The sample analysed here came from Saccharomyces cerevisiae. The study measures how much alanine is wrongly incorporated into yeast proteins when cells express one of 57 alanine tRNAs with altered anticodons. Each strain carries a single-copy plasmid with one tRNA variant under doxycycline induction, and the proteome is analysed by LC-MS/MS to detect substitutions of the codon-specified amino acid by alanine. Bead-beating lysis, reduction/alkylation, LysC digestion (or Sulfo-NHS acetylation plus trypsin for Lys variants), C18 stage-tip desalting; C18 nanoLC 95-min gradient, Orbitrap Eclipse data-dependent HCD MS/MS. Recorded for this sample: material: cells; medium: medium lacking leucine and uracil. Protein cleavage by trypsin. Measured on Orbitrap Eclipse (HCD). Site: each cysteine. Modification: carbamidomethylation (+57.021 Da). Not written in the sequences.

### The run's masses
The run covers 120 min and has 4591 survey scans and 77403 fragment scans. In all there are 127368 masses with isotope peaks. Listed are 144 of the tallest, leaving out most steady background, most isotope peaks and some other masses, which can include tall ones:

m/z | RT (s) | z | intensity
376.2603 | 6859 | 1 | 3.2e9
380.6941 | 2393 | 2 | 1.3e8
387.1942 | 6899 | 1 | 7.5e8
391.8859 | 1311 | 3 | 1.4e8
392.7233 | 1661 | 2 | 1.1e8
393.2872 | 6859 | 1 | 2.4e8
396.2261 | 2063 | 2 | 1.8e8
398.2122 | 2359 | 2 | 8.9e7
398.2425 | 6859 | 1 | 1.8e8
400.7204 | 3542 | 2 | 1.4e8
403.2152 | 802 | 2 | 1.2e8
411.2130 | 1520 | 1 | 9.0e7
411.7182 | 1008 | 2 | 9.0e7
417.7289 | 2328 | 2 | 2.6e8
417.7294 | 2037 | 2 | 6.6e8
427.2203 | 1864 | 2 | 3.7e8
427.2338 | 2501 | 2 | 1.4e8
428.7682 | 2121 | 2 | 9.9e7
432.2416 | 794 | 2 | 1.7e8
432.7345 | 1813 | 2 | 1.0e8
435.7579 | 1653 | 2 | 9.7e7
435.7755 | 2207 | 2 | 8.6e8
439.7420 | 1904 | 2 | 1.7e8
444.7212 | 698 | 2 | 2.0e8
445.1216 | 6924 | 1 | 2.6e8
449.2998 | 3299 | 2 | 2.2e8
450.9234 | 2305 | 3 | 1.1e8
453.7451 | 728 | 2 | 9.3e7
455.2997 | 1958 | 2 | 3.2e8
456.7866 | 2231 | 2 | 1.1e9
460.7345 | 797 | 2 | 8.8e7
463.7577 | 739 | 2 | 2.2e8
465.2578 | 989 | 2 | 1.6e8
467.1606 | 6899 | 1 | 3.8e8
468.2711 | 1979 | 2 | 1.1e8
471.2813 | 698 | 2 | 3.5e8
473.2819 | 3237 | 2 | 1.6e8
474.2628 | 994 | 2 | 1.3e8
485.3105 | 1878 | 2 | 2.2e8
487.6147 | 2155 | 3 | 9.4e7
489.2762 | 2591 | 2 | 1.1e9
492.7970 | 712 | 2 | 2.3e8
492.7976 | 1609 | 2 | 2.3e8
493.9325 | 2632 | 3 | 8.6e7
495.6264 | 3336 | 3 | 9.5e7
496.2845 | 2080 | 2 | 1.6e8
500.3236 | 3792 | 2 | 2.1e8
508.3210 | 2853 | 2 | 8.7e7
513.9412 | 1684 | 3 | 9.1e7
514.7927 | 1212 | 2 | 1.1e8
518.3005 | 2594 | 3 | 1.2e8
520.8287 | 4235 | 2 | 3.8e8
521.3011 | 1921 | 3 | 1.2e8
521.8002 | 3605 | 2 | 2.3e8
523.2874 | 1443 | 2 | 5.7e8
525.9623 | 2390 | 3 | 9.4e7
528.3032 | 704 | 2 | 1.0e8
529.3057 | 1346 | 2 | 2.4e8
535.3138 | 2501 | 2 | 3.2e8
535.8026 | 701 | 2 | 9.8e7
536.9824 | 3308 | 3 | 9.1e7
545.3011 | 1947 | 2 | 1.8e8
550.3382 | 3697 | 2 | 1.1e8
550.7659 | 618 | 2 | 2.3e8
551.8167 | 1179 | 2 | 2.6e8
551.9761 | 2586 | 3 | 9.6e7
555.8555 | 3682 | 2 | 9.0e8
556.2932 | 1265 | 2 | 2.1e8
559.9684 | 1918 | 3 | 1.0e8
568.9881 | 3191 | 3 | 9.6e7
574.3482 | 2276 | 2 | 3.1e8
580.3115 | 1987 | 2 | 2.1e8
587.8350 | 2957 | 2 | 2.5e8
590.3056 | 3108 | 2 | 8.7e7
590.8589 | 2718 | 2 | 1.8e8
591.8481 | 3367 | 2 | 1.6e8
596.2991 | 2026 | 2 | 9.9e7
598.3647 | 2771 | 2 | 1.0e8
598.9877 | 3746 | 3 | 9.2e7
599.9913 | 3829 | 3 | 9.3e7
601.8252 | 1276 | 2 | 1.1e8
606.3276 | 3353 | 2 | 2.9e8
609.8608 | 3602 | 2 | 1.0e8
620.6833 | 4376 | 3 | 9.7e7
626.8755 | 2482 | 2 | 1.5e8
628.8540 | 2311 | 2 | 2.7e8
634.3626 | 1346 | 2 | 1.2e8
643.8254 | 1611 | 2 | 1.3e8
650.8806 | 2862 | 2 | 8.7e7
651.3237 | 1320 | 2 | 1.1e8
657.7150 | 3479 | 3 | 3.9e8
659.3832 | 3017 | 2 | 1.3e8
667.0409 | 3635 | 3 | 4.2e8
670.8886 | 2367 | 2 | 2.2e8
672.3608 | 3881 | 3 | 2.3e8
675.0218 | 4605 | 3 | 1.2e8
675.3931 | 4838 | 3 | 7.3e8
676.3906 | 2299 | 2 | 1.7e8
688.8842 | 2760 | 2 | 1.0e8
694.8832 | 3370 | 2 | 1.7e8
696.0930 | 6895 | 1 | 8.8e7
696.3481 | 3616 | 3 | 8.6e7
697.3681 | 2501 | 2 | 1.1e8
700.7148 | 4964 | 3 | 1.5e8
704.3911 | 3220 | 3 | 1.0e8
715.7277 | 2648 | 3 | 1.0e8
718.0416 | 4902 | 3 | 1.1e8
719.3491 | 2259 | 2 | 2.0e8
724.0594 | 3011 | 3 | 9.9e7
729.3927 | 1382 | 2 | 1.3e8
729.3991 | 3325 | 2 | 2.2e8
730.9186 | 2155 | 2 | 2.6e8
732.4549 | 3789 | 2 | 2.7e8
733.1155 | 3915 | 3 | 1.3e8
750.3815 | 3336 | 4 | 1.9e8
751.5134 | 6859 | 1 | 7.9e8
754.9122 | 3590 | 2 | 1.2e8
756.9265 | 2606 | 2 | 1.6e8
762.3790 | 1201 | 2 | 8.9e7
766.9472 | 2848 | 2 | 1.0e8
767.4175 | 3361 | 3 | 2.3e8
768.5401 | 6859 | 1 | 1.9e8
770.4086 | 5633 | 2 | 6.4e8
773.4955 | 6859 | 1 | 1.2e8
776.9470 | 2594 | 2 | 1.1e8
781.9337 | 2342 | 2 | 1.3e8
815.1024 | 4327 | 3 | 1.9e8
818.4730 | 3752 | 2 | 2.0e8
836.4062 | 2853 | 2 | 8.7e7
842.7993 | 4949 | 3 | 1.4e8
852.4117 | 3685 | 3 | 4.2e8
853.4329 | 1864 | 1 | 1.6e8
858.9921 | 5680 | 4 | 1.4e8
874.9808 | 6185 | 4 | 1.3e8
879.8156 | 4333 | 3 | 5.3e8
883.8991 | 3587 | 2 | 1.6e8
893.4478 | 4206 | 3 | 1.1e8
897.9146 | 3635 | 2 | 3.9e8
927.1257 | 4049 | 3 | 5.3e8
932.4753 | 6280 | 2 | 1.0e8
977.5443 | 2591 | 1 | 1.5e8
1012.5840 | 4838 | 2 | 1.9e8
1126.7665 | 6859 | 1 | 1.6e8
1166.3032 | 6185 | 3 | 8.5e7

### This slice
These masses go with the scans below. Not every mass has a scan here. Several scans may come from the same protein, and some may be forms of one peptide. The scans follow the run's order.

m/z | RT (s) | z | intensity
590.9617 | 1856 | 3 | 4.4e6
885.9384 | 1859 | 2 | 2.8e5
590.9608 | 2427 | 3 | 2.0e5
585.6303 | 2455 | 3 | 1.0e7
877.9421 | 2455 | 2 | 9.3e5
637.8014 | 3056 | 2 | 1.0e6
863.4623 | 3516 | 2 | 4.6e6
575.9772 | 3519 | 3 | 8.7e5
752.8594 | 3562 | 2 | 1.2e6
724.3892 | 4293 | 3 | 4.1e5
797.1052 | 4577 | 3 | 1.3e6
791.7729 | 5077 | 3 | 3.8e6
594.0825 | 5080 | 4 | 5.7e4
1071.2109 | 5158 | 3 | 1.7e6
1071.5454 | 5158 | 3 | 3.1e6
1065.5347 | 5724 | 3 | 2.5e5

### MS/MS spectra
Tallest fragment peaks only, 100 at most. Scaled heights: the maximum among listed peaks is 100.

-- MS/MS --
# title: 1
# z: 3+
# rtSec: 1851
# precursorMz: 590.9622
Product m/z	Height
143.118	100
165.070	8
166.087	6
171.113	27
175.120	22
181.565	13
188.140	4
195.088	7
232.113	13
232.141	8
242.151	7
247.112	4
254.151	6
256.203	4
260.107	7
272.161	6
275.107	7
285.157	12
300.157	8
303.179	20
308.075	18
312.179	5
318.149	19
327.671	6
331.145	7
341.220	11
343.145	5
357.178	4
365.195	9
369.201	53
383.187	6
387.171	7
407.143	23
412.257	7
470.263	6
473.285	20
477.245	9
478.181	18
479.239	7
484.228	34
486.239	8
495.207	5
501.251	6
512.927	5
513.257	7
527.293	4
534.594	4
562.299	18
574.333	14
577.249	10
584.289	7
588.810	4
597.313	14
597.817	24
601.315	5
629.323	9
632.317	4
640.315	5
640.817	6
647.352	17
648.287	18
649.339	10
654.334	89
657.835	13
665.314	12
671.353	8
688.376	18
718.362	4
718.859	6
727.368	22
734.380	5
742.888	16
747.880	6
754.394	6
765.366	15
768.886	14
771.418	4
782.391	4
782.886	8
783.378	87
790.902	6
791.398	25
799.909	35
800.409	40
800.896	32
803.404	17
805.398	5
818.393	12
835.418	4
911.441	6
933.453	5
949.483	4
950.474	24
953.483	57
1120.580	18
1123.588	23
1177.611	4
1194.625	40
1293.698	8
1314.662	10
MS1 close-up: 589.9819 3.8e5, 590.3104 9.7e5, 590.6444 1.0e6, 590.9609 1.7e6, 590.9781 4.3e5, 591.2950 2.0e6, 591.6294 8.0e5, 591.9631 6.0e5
Peak assignments: y1 = 175.120 | y2 = 312.179 | y3 = 369.201 | y4 = 484.228 | y5 = 597.313 | y6 = 654.334 | y6^2 = 327.671 | y7 = 783.378 | y8 = 953.483 | y8^2 = 477.245 | y9 = 1123.588 | y9^2 = 562.299 | y10 = 1194.625 | y10^2 = 597.817 | y11 = 1293.698 | y11^2 = 647.352 | y12^2 = 727.368 | b2 = 171.113 | b3 = 318.149 | b4 = 478.181 | b5 = 577.249 | b6 = 648.287 | b7 = 818.393 | y7-H2O = 765.366 | y7-H2O^2 = 383.187 | y10-NH3 = 1177.611 | y10-H2O^2 = 588.810 | y12-H2O^2 = 718.362 | y12-NH3^2 = 718.859 | b3-CH4SO = 254.151 | b6-CH4SO = 584.289 | b7-CH4SO = 754.394 | b8-NH3^2 = 486.239 | a2 = 143.118 | GH internal = 195.088 | CV-CO internal = 232.113 | AK[Acetyl] internal = 242.151 | VM[Oxidation] internal = 247.112 | CV internal = 260.107 | K[Acetyl]E-CO internal = 272.161 | K[Acetyl]E internal = 300.157 | M[Oxidation]C internal = 308.075 | CVA internal = 331.145 | K[Acetyl]K[Acetyl] internal = 341.220 | K[Acetyl]EG internal = 357.178 | VM[Oxidation]C internal = 407.143 | AK[Acetyl]K[Acetyl] internal = 412.257 | K[Acetyl]K[Acetyl]E internal = 470.263 | CVAK[Acetyl] internal = 501.251
Peptide candidates:
1. AVM[Oxidation]CVAK[Acetyl]K[Acetyl]EGLDGHR (fairly confident, 90%)

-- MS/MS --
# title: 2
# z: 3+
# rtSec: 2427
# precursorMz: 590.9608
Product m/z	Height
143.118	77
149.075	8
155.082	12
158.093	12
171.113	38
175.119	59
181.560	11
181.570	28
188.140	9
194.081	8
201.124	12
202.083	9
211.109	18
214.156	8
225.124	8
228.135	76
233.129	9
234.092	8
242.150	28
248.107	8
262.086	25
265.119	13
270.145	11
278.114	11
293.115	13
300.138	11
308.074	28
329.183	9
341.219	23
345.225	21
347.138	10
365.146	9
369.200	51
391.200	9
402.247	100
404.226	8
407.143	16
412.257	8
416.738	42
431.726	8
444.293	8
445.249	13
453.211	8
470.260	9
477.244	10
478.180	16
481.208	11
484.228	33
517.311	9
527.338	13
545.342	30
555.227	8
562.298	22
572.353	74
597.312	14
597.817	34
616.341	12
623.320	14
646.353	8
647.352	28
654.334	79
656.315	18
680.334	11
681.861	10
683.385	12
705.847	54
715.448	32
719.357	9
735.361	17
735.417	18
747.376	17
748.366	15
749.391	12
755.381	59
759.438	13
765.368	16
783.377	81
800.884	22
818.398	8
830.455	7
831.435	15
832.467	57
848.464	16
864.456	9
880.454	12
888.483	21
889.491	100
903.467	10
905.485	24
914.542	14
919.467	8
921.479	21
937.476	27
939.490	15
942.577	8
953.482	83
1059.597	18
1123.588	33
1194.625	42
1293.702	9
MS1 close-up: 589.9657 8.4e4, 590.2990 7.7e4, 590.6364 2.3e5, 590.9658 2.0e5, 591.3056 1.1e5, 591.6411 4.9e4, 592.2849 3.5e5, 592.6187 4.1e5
Same precursor as scan 1, but 10 min later. The peaks in common include that scan's y8, y8^2, y9, y9^2, y10, y10^2, y11 and y11^2.
Peak assignments: y1 = 175.119 | y3 = 369.200 | y4 = 484.228 | y5 = 597.312 | y6 = 654.334 | y7 = 783.377 | y8 = 953.482 | y8^2 = 477.244 | y9 = 1123.588 | y9^2 = 562.298 | y10 = 1194.625 | y10^2 = 597.817 | y11 = 1293.702 | y11^2 = 647.352 | y13^2 = 800.884 | b2 = 171.113 | b4 = 478.180 | b7 = 818.398 | y1-NH3 = 158.093 | y7-H2O = 765.368 | b3-H2O = 300.138 | a2 = 143.118 | VAK[Acetyl] internal = 341.219 | VM[Oxidation]C internal = 407.143 | AK[Acetyl]K[Acetyl] internal = 412.257 | K[Acetyl]K[Acetyl]E internal = 470.260
Peptide candidates:
1. AVM[Oxidation]CVAK[Acetyl]K[Acetyl]EGLDGHR (fairly confident, 90%)

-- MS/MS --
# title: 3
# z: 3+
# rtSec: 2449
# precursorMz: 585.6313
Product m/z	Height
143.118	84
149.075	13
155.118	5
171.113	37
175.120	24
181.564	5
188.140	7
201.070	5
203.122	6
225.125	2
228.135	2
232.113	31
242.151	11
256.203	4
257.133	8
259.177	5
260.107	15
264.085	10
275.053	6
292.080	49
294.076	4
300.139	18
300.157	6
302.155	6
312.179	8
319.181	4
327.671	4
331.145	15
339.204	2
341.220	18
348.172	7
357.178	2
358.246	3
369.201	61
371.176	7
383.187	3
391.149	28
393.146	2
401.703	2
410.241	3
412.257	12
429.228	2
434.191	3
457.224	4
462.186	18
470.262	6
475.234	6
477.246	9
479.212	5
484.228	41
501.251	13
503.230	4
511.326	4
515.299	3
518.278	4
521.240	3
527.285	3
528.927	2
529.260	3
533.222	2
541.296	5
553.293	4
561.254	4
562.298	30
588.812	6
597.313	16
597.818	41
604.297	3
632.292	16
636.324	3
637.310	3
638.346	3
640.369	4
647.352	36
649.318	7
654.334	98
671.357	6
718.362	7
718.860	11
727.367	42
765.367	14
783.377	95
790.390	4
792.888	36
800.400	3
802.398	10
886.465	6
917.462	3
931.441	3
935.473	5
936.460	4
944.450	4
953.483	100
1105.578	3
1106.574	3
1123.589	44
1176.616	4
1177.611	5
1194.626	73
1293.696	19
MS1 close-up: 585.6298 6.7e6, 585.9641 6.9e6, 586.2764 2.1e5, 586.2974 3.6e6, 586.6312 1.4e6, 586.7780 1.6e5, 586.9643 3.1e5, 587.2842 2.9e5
Compared with scan 2, the neutral mass is about 15.99 Da lighter. The peaks in common include that scan's y8, y8^2, y9, y9^2, y10, y10^2, y11 and y11^2. Shifted by that mass, divided by the ion's charge: that scan's b4 to 462.186, b7 to 802.398, y13^2 to 792.888.
Peak assignments: y1 = 175.120 | y2 = 312.179 | y3 = 369.201 | y4 = 484.228 | y5 = 597.313 | y6 = 654.334 | y6^2 = 327.671 | y7 = 783.377 | y8 = 953.483 | y8^2 = 477.246 | y9 = 1123.589 | y9^2 = 562.298 | y10 = 1194.626 | y10^2 = 597.818 | y11 = 1293.696 | y11^2 = 647.352 | y12^2 = 727.367 | y13^2 = 792.888 | y13^3 = 528.927 | b2 = 171.113 | b3 = 302.155 | b4 = 462.186 | b5 = 561.254 | b6 = 632.292 | b7 = 802.398 | b7^2 = 401.703 | y6-NH3 = 637.310 | y7-H2O = 765.367 | y7-H2O^2 = 383.187 | y8-H2O = 935.473 | y8-NH3 = 936.460 | y9-H2O = 1105.578 | y9-H2O^2 = 553.293 | y10-H2O = 1176.616 | y10-NH3 = 1177.611 | y10-H2O^2 = 588.812 | y11-H2O^2 = 638.346 | y12-H2O^2 = 718.362 | y12-NH3^2 = 718.860 | a2 = 143.118 | a4 = 434.191 | a6 = 604.297 | CV-CO internal = 232.113 | AK[Acetyl] internal = 242.151 | CV internal = 260.107 | MC-CO internal = 264.085 | MC internal = 292.080 | K[Acetyl]E internal = 300.157 | CVA internal = 331.145 | K[Acetyl]K[Acetyl] internal = 341.220 | K[Acetyl]EG internal = 357.178 | VMC internal = 391.149 | AK[Acetyl]K[Acetyl] internal = 412.257 | K[Acetyl]K[Acetyl]E internal = 470.262 | CVAK[Acetyl] internal = 501.251 | VAK[Acetyl]K[Acetyl] internal = 511.326 | K[Acetyl]K[Acetyl]EG internal = 527.285 | AK[Acetyl]K[Acetyl]E internal = 541.296 | y13^3 isotope = 529.260 | y9-H2O isotope = 1106.574
Peptide candidates:
1. AVMCVAK[Acetyl]K[Acetyl]EGLDGHR (fairly confident, 90%)

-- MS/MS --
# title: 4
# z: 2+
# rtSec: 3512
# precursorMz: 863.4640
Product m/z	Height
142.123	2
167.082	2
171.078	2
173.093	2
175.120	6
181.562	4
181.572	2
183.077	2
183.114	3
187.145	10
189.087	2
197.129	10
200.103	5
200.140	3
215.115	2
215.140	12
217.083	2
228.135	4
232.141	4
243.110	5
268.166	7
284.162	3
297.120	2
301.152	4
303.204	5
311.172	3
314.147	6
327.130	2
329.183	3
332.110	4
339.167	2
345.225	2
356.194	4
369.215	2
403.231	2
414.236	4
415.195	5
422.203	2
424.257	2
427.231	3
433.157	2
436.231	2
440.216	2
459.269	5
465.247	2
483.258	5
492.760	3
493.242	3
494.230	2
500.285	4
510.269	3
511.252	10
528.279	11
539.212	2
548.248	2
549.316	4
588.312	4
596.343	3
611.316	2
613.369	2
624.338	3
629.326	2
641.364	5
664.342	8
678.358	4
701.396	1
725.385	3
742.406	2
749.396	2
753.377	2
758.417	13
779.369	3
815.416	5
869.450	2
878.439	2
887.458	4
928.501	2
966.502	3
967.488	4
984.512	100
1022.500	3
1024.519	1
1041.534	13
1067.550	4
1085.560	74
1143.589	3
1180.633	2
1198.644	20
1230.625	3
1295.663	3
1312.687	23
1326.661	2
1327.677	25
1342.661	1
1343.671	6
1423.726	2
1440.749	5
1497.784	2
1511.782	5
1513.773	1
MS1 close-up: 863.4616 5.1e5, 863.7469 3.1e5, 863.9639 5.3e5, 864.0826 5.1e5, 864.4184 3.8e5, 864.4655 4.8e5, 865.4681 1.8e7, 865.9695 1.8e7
Peak assignments: y1 = 175.120 | y2 = 232.141 | y3 = 345.225 | y4 = 459.269 | y5 = 588.312 | y6 = 701.396 | y7 = 758.417 | y8 = 887.458 | y9 = 984.512 | y9^2 = 492.760 | y10 = 1085.560 | y11 = 1198.644 | y12 = 1312.687 | y13 = 1440.749 | y14 = 1511.782 | b2 = 215.140 | b4 = 414.236 | b5 = 528.279 | b6 = 641.364 | b7 = 742.406 | y2-NH3 = 215.115 | y8-H2O = 869.450 | y9-H2O = 966.502 | y9-NH3 = 967.488 | y10-H2O = 1067.550 | y11-H2O = 1180.633 | y12-NH3 = 1295.663 | y13-NH3 = 1423.726 | b2-H2O = 197.129 | b3-H2O = 268.166 | b5-H2O = 510.269 | b5-NH3 = 511.252 | b6-NH3 = 624.338 | b7-NH3 = 725.385 | a2 = 187.145 | a5 = 500.285 | a6 = 613.369 | TA internal = 173.093 | AQ internal = 200.103 | NI-CO internal = 200.140 | NI internal = 228.135 | QN internal = 243.110 | TAQ internal = 301.152 | NIT-H2O internal = 311.172 | AQN internal = 314.147 | NIT internal = 329.183 | QNI internal = 356.194 | TAQN internal = 415.195 | AQNI internal = 427.231
Peptide candidates:
1. ITAQNITPEGLENIGR (confident, 99%)

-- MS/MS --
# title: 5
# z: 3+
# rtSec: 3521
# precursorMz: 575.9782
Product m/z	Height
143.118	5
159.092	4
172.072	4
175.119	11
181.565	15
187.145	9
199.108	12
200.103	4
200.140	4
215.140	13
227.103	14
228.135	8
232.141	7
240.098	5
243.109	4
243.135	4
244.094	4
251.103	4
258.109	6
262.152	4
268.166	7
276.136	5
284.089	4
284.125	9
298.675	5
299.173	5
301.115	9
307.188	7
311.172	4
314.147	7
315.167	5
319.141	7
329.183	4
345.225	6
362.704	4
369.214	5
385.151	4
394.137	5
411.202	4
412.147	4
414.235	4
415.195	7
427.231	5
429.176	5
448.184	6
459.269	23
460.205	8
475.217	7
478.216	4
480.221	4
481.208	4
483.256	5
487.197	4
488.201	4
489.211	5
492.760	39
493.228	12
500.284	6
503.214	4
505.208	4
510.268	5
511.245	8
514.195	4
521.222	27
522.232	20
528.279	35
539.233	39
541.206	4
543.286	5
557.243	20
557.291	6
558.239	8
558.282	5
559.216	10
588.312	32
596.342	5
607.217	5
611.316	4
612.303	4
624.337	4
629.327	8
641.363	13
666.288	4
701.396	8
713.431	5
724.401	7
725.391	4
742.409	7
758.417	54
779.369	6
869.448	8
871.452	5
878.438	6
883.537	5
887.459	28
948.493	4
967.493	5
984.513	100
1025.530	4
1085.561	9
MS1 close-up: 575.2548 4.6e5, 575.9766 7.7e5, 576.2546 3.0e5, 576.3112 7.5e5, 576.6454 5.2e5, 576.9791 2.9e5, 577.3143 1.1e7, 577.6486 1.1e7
The same neutral mass as scan 4, in a different charge state and at about the same time. Shared peaks include scan 4's y4, y5, y6, y7, y8, y9, y9^2 and y10.
Peak assignments: y1 = 175.119 | y2 = 232.141 | y3 = 345.225 | y4 = 459.269 | y5 = 588.312 | y6 = 701.396 | y7 = 758.417 | y8 = 887.459 | y9 = 984.513 | y9^2 = 492.760 | y10 = 1085.561 | y10^2 = 543.286 | b2 = 215.140 | b4 = 414.235 | b5 = 528.279 | b6 = 641.363 | b7 = 742.409 | b10 = 1025.530 | y8-H2O = 869.448 | y9-NH3 = 967.493 | b3-H2O = 268.166 | b5-H2O = 510.268 | b6-NH3 = 624.337 | b7-H2O = 724.401 | b7-NH3 = 725.391 | a2 = 187.145 | a5 = 500.284 | TP internal = 199.108 | AQ internal = 200.103 | NI-CO internal = 200.140 | PE internal = 227.103 | NI internal = 228.135 | QN internal = 243.109 | LE internal = 243.135 | EN internal = 244.094 | PEG internal = 284.125 | NIT-H2O internal = 311.172 | AQN internal = 314.147 | NIT internal = 329.183 | TAQN internal = 415.195 | AQNI internal = 427.231
Peptide candidates:
1. ITAQNITPEGLENIGR (confident, 99%)

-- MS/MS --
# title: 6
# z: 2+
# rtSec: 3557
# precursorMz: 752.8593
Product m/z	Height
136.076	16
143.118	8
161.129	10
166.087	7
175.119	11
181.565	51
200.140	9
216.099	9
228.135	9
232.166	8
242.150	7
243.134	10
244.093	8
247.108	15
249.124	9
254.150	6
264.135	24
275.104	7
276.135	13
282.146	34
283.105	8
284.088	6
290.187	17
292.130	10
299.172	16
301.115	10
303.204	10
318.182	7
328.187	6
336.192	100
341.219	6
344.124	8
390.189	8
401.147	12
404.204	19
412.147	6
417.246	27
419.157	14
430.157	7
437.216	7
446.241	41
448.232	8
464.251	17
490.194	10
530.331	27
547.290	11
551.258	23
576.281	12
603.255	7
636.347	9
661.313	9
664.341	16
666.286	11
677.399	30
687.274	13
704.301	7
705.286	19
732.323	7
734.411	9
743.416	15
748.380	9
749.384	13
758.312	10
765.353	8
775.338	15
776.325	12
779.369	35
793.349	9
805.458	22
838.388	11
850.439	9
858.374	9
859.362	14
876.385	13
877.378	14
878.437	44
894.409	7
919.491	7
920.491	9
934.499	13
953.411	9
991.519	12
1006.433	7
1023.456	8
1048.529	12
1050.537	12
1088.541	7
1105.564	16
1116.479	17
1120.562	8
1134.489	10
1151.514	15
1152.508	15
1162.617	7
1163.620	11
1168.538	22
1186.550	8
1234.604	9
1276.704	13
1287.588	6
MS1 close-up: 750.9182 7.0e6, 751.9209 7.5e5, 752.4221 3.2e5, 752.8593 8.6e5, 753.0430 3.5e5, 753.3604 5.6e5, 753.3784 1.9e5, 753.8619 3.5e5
Peak assignments: y1 = 166.087 | y2 = 336.192 | y3 = 464.251 | b2 = 292.130 | b8 = 793.349 | y2-H2O = 318.182 | y3-H2O = 446.241 | b2-NH3 = 275.104 | b4-NH3 = 419.157 | b5-NH3 = 490.194 | b6-H2O = 603.255 | b7-H2O = 704.301 | b7-NH3 = 705.286 | b8-H2O = 775.338 | b8-NH3 = 776.325 | b9-H2O = 876.385 | b9-NH3 = 877.378 | b10-H2O = 1023.456 | b11-H2O = 1151.514 | b11-NH3 = 1152.508 | b12-H2O^2 = 661.313 | a2 = 264.135 | a8 = 765.353 | SGA internal = 216.099 | TFQK[Acetyl] internal = 547.290 | Y immonium = 136.076 | K(ac) immonium = 143.118
Peptide candidates:
1. QYSGANTATFQK[Acetyl]F (confident, 99%)

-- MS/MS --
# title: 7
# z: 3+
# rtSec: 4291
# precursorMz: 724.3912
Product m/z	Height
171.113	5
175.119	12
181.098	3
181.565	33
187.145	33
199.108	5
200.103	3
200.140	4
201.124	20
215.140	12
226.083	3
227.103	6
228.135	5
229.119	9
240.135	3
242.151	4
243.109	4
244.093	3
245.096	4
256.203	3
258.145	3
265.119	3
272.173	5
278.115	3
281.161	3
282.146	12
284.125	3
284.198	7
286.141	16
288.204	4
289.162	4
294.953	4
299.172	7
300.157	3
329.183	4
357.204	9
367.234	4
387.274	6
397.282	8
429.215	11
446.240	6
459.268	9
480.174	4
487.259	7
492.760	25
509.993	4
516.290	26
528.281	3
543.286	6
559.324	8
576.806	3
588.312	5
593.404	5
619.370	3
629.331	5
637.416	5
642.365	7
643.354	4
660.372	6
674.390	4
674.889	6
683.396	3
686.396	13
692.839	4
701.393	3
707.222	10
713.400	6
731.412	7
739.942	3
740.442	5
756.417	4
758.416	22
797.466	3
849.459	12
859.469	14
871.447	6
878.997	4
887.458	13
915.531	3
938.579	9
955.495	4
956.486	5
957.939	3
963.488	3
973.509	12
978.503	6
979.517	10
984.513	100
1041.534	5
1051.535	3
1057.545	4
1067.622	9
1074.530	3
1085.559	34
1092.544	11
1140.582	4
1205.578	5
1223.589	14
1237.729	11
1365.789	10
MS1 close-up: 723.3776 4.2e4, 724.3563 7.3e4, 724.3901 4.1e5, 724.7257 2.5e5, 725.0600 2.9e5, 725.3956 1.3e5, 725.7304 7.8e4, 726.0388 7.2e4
Against scan 4, this peptide measures about 445.24 Da heavier. Recurring here: that scan's y4, y5, y6, y7, y8, y9, y9^2 and y10. Shifted by that mass: that scan's b2 to 660.372 (b5 here), b4 to 859.469 (b7 here), b5 to 973.509 (b8 here).
Peak assignments: y1 = 175.119 | y4 = 459.268 | y5 = 588.312 | y6 = 701.393 | y7 = 758.416 | y8 = 887.458 | y9 = 984.513 | y9^2 = 492.760 | y10 = 1085.559 | y10^2 = 543.286 | b2 = 299.172 | b3 = 446.240 | b4 = 559.324 | b5 = 660.372 | b6 = 731.412 | b7 = 859.469 | b8 = 973.509 | b8^2 = 487.259 | b2-H2O = 281.161 | b2-NH3 = 282.146 | b3-NH3 = 429.215 | b5-H2O = 642.365 | b6-H2O = 713.400 | b6-H2O^2 = 357.204 | b8-H2O = 955.495 | b8-NH3 = 956.486 | GL internal = 171.113 | TP-H2O internal = 181.098 | IT-CO internal = 187.145 | TP internal = 199.108 | AQ internal = 200.103 | NI-CO internal = 200.140 | IT internal = 215.140 | EN-H2O internal = 226.083 | PE internal = 227.103 | NI internal = 228.135 | QN internal = 243.109 | EN internal = 244.093 | PEG internal = 284.125 | EGL internal = 300.157 | NIT internal = 329.183
Peptide candidates:
1. QK[Acetyl]FITAQNITPEGLENIGR (fairly confident, 95%)
2. [Acetyl]-QKFITAQNITPEGLENIGR (doubtful, 5%)
The doubt is over which residue is modified.

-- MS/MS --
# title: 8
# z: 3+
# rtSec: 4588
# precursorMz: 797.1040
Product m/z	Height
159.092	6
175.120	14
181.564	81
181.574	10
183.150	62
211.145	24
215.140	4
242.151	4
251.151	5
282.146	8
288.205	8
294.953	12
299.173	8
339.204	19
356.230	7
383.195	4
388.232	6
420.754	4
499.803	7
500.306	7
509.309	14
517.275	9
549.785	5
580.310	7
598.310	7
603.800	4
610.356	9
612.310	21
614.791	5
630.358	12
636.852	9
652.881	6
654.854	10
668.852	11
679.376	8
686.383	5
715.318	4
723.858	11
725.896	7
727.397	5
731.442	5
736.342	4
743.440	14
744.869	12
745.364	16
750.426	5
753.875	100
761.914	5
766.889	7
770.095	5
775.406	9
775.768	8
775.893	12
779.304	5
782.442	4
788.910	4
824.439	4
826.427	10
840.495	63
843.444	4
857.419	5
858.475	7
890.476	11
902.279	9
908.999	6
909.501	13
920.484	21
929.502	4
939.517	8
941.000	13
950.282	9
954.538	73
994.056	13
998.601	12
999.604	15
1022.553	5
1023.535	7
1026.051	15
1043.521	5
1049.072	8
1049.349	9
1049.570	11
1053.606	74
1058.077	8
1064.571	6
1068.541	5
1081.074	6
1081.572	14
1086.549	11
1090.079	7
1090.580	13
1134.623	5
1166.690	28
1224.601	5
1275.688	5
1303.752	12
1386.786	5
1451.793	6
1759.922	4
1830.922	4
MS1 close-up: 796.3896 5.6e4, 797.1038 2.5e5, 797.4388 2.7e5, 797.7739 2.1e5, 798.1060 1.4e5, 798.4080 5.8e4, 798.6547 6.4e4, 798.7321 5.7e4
Peak assignments: y1 = 175.120 | y3 = 388.232 | y4 = 517.275 | y5 = 630.358 | y6 = 743.440 | y7 = 840.495 | y7^2 = 420.754 | y8 = 954.538 | y9 = 1053.606 | y10 = 1166.690 | y11 = 1303.752 | y12^2 = 725.896 | y13^2 = 782.442 | y15^2 = 890.476 | y16^2 = 941.000 | y17^2 = 1026.051 | y18^2 = 1090.079 | b2 = 211.145 | b3 = 339.204 | b4 = 509.309 | b5 = 610.356 | b7 = 826.427 | b8 = 939.517 | b9 = 1086.549 | b10^2 = 612.310 | b11^2 = 668.852 | b13^2 = 775.406 | y12-CH4SO = 1386.786 | y15-CH4SO^2 = 858.475 | y16-CH4SO^2 = 908.999 | y17-CH4SO^2 = 994.056 | y18-CH4SO^2 = 1058.077 | y18-H2O^2 = 1081.074 | y18-NH3^2 = 1081.572 | b6-H2O = 679.376 | b9-CH4SO = 1022.553 | b9-H2O = 1068.541 | b10-NH3^2 = 603.800 | b13-NH3^2 = 766.889 | a2 = 183.150 | parent-CH4SO^3 = 775.768 | IQ internal = 242.151 | HL internal = 251.151 | QK[Acetyl] internal = 299.173 | y18^2 isotope = 1090.580
Peptide candidates:
1. PIQK[Acetyl]TSEIM[Oxidation]HLVNPIIENVR (confident, 99%)

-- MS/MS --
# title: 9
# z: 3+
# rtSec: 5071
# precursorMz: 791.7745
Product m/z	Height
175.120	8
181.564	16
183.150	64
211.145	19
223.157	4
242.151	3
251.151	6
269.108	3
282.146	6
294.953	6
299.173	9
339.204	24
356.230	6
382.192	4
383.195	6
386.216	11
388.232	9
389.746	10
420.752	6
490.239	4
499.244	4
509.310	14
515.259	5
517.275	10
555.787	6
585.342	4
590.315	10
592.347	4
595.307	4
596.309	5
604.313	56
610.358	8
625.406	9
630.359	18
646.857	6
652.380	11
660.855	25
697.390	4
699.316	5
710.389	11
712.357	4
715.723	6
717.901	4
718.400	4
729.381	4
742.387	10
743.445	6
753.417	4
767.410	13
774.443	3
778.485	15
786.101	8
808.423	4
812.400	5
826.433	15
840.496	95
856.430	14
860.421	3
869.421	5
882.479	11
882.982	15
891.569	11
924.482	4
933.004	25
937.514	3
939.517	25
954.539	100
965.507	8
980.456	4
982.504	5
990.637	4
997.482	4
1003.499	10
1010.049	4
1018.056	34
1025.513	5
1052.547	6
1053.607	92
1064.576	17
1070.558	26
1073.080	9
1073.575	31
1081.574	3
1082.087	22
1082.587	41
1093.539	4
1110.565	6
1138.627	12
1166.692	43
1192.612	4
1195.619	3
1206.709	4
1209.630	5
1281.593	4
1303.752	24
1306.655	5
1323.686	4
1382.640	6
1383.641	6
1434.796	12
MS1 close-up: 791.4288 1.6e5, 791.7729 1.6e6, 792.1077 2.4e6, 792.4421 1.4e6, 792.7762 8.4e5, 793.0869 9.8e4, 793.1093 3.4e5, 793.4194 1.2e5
Against scan 8, this peptide measures about 15.99 Da lighter. The peaks in common include that scan's y5, y6, y7, y7^2, y8, y9, y10 and y11. Shifted by that mass, divided by the ion's charge: scan 8's b9 to 1070.558, b10^2 to 604.313, b11^2 to 660.855, b13^2 to 767.410, y12^2 to 717.901.
Peak assignments: y1 = 175.120 | y3 = 388.232 | y4 = 517.275 | y5 = 630.359 | y6 = 743.445 | y7 = 840.496 | y7^2 = 420.752 | y8 = 954.539 | y9 = 1053.607 | y10 = 1166.692 | y11 = 1303.752 | y11^2 = 652.380 | y12 = 1434.796 | y12^2 = 717.901 | y13^2 = 774.443 | y15^2 = 882.479 | y16^2 = 933.004 | y17^2 = 1018.056 | y18^2 = 1082.087 | y19^2 = 1138.627 | b2 = 211.145 | b3 = 339.204 | b4 = 509.310 | b5 = 610.358 | b6 = 697.390 | b7 = 826.433 | b8 = 939.517 | b9 = 1070.558 | b10^2 = 604.313 | b11^2 = 660.855 | b12^2 = 710.389 | b13^2 = 767.410 | y8-NH3 = 937.514 | y16-NH3^2 = 924.482 | y18-H2O^2 = 1073.080 | y18-NH3^2 = 1073.575 | b5-H2O = 592.347 | b7-H2O = 808.423 | b9-H2O = 1052.547 | b10-H2O^2 = 595.307 | a2 = 183.150 | parent-NH3^3 = 786.101 | HL-CO internal = 223.157 | IQ internal = 242.151 | HL internal = 251.151 | MH internal = 269.108 | QK[Acetyl] internal = 299.173 | IMH internal = 382.192 | y12^2 isotope = 718.400 | y15^2 isotope = 882.982 | y18^2 isotope = 1082.587
Peptide candidates:
1. PIQK[Acetyl]TSEIMHLVNPIIENVR (confident, 99%)

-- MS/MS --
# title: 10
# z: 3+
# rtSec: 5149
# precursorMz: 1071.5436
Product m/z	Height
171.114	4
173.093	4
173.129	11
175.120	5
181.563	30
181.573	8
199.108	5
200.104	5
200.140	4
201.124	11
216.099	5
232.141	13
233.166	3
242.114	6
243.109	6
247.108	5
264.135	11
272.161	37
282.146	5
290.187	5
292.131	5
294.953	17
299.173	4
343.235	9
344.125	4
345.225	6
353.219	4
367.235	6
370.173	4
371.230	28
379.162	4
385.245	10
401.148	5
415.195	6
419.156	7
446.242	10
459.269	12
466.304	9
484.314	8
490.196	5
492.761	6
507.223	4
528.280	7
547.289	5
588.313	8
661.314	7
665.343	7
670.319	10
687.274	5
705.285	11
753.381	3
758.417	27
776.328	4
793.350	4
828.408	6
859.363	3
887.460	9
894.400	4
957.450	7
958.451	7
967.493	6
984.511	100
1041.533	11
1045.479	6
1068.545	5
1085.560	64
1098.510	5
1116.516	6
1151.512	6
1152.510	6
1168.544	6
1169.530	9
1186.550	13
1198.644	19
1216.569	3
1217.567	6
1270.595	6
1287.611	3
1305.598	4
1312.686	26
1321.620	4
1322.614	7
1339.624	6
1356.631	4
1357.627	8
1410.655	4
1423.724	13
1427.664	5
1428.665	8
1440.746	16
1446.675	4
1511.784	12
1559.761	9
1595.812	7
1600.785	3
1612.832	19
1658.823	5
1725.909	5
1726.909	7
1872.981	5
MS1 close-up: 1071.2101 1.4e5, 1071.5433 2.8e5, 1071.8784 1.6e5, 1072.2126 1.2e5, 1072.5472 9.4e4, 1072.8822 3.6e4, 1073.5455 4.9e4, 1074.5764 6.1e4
Peak assignments: y1 = 175.120 | y2 = 232.141 | y3 = 345.225 | y4 = 459.269 | y5 = 588.313 | y7 = 758.417 | y8 = 887.460 | y9 = 984.511 | y9^2 = 492.761 | y10 = 1085.560 | y11 = 1198.644 | y12 = 1312.686 | y13 = 1440.746 | y14 = 1511.784 | y15 = 1612.832 | y16 = 1725.909 | y17 = 1872.981 | b2 = 292.131 | b3 = 379.162 | b5 = 507.223 | b8 = 793.350 | b9 = 894.400 | b11 = 1169.530 | b12 = 1339.624 | b12^2 = 670.319 | y9-NH3 = 967.493 | y13-NH3 = 1423.724 | y15-NH3 = 1595.812 | b4-NH3 = 419.156 | b5-NH3 = 490.196 | b7-NH3 = 705.285 | b8-NH3 = 776.328 | b11-H2O = 1151.512 | b12-H2O = 1321.620 | b12-NH3 = 1322.614 | b12-H2O^2 = 661.314 | a2 = 264.135 | GL internal = 171.114 | TA internal = 173.093 | TP internal = 199.108 | AQ internal = 200.104 | NT internal = 216.099 | QN internal = 243.109 | QK[Acetyl] internal = 299.173 | TAQN internal = 415.195 | FQK[Acetyl] internal = 446.242 | TFQK[Acetyl] internal = 547.289 | b11-H2O isotope = 1152.510 | y16 isotope = 1726.909
Peptide candidates:
1. QYSGANTATFQK[Acetyl]FITAQNITPEGLENIGR via the M+1 peak (confident, 99%)

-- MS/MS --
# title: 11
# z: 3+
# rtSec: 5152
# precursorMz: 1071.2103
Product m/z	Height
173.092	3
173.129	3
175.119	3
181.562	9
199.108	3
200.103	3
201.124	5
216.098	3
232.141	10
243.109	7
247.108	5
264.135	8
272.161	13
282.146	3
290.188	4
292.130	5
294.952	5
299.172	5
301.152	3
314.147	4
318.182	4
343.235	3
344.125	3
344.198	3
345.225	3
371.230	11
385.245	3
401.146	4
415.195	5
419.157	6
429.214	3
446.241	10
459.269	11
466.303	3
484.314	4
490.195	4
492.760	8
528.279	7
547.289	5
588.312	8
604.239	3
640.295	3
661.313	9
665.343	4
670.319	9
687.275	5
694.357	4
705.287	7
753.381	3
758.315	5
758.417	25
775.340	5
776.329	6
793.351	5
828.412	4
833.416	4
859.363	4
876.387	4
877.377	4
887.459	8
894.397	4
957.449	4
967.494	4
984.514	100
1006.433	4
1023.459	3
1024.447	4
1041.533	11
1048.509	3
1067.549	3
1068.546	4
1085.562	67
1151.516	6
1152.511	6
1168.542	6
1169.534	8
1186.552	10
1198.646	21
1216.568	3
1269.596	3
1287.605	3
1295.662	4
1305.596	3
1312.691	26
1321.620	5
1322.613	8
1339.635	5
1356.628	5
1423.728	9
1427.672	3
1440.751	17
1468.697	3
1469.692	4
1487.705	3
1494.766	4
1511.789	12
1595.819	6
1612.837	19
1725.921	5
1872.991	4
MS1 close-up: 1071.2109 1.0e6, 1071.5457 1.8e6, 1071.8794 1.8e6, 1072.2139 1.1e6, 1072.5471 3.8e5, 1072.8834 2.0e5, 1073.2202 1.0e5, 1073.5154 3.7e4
Relative to scan 7, this peptide measures about 1040.46 Da heavier. Recurring here: that scan's y1, y4, y5, y7, y8, y9, y9^2 and y10. Shifted by that mass: scan 7's b2 to 1339.635 (b12 here).
Peak assignments: y1 = 175.119 | y2 = 232.141 | y3 = 345.225 | y4 = 459.269 | y5 = 588.312 | y7 = 758.417 | y8 = 887.459 | y9 = 984.514 | y9^2 = 492.760 | y10 = 1085.562 | y11 = 1198.646 | y12 = 1312.691 | y13 = 1440.751 | y14 = 1511.789 | y15 = 1612.837 | y16 = 1725.921 | y17 = 1872.991 | b2 = 292.130 | b8 = 793.351 | b9 = 894.397 | b11 = 1169.534 | b12 = 1339.635 | b12^2 = 670.319 | y9-NH3 = 967.494 | y10-H2O = 1067.549 | y12-NH3 = 1295.662 | y13-NH3 = 1423.728 | y14-NH3 = 1494.766 | y15-NH3 = 1595.819 | b4-NH3 = 419.157 | b5-NH3 = 490.195 | b6-NH3 = 604.239 | b7-NH3 = 705.287 | b8-H2O = 775.340 | b8-NH3 = 776.329 | b9-H2O = 876.387 | b9-NH3 = 877.377 | b10-H2O = 1023.459 | b10-NH3 = 1024.447 | b11-H2O = 1151.516 | b12-H2O = 1321.620 | b12-NH3 = 1322.613 | b12-H2O^2 = 661.313 | b13-H2O = 1468.697 | a2 = 264.135 | TA internal = 173.092 | TP internal = 199.108 | AQ internal = 200.103 | NT internal = 216.098 | QN internal = 243.109 | K[Acetyl]F-CO internal = 290.188 | QK[Acetyl] internal = 299.172 | TAQ internal = 301.152 | AQN internal = 314.147 | K[Acetyl]F internal = 318.182 | TAQN internal = 415.195 | FQK[Acetyl] internal = 446.241 | TFQK[Acetyl] internal = 547.289 | PEGLEN internal = 640.295 | b11-H2O isotope = 1152.511 | b13-H2O isotope = 1469.692
Peptide candidates:
1. QYSGANTATFQK[Acetyl]FITAQNITPEGLENIGR (confident, 99%)

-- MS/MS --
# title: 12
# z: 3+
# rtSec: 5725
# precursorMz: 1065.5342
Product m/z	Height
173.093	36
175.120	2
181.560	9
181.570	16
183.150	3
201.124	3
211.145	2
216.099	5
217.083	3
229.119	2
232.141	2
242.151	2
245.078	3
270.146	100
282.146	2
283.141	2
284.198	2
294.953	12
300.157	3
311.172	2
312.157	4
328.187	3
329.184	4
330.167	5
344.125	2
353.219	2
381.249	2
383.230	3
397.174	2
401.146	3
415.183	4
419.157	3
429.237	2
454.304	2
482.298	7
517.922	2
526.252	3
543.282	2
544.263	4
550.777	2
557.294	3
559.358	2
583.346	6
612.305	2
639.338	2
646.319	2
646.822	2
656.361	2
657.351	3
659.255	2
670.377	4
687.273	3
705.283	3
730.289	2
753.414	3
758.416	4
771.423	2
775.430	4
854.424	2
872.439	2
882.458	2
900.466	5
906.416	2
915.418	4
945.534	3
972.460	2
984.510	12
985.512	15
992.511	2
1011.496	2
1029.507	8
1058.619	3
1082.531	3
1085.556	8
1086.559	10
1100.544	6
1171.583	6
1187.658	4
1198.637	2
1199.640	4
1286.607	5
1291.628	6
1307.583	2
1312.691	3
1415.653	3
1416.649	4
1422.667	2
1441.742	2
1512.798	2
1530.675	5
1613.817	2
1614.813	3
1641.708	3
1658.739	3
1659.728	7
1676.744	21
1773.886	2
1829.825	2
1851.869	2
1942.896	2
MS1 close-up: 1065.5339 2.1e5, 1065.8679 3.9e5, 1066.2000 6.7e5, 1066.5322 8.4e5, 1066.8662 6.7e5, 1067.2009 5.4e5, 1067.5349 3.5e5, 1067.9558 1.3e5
Compared with scan 11, the neutral mass is about 17.03 Da lighter. Shared peaks include that scan's y1, y2, y7, y9, y10, y11 and y12.
Peak assignments: y1 = 175.120 | y2 = 232.141 | y7 = 758.416 | y9 = 984.510 | y10 = 1085.556 | y10^2 = 543.282 | y11 = 1198.637 | y12 = 1312.691 | b4 = 419.157 | b7 = 705.283 | b3-H2O = 344.125 | b4-H2O = 401.146 | b7-H2O = 687.273 | y9 isotope = 985.512 | y10 isotope = 1086.559
Peptide candidates:
1. [Gln->pyro-Glu]-QYSGANTATFQK[Acetyl]FITAQNITPEGLENIGR (fairly confident, 90%)

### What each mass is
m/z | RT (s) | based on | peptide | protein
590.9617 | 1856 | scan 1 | AVM[Oxidation]CVAK[Acetyl]K[Acetyl]EGLDGHR | HIS4
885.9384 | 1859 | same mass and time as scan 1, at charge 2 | AVM[Oxidation]CVAK[Acetyl]K[Acetyl]EGLDGHR | HIS4
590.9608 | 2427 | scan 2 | AVM[Oxidation]CVAK[Acetyl]K[Acetyl]EGLDGHR | HIS4
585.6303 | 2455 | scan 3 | AVMCVAK[Acetyl]K[Acetyl]EGLDGHR | HIS4
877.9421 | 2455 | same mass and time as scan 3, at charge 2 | AVMCVAK[Acetyl]K[Acetyl]EGLDGHR | HIS4
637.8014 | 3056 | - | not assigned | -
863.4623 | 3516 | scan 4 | ITAQNITPEGLENIGR | HIS4
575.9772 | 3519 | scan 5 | ITAQNITPEGLENIGR | HIS4
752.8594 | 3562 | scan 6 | QYSGANTATFQK[Acetyl]F | HIS4
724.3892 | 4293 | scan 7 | QK[Acetyl]FITAQNITPEGLENIGR (site uncertain) | HIS4
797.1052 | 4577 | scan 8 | PIQK[Acetyl]TSEIM[Oxidation]HLVNPIIENVR | HIS4
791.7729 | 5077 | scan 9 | PIQK[Acetyl]TSEIMHLVNPIIENVR | HIS4
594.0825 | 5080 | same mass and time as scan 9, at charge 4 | PIQK[Acetyl]TSEIMHLVNPIIENVR | HIS4
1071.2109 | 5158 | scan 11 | QYSGANTATFQK[Acetyl]FITAQNITPEGLENIGR | HIS4
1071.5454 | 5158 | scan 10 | QYSGANTATFQK[Acetyl]FITAQNITPEGLENIGR via the M+1 peak | HIS4
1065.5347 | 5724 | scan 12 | [Gln->pyro-Glu]-QYSGANTATFQK[Acetyl]FITAQNITPEGLENIGR | HIS4

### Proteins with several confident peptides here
- Scans 1, 2, 3, 4, 5, 6, 7, 8, 9, 10, 11 and 12: 6 peptides of Histidine biosynthesis trifunctional protein (HIS4, P00815). These scans cover residues 377-396 and 738-781 of its 799 residues.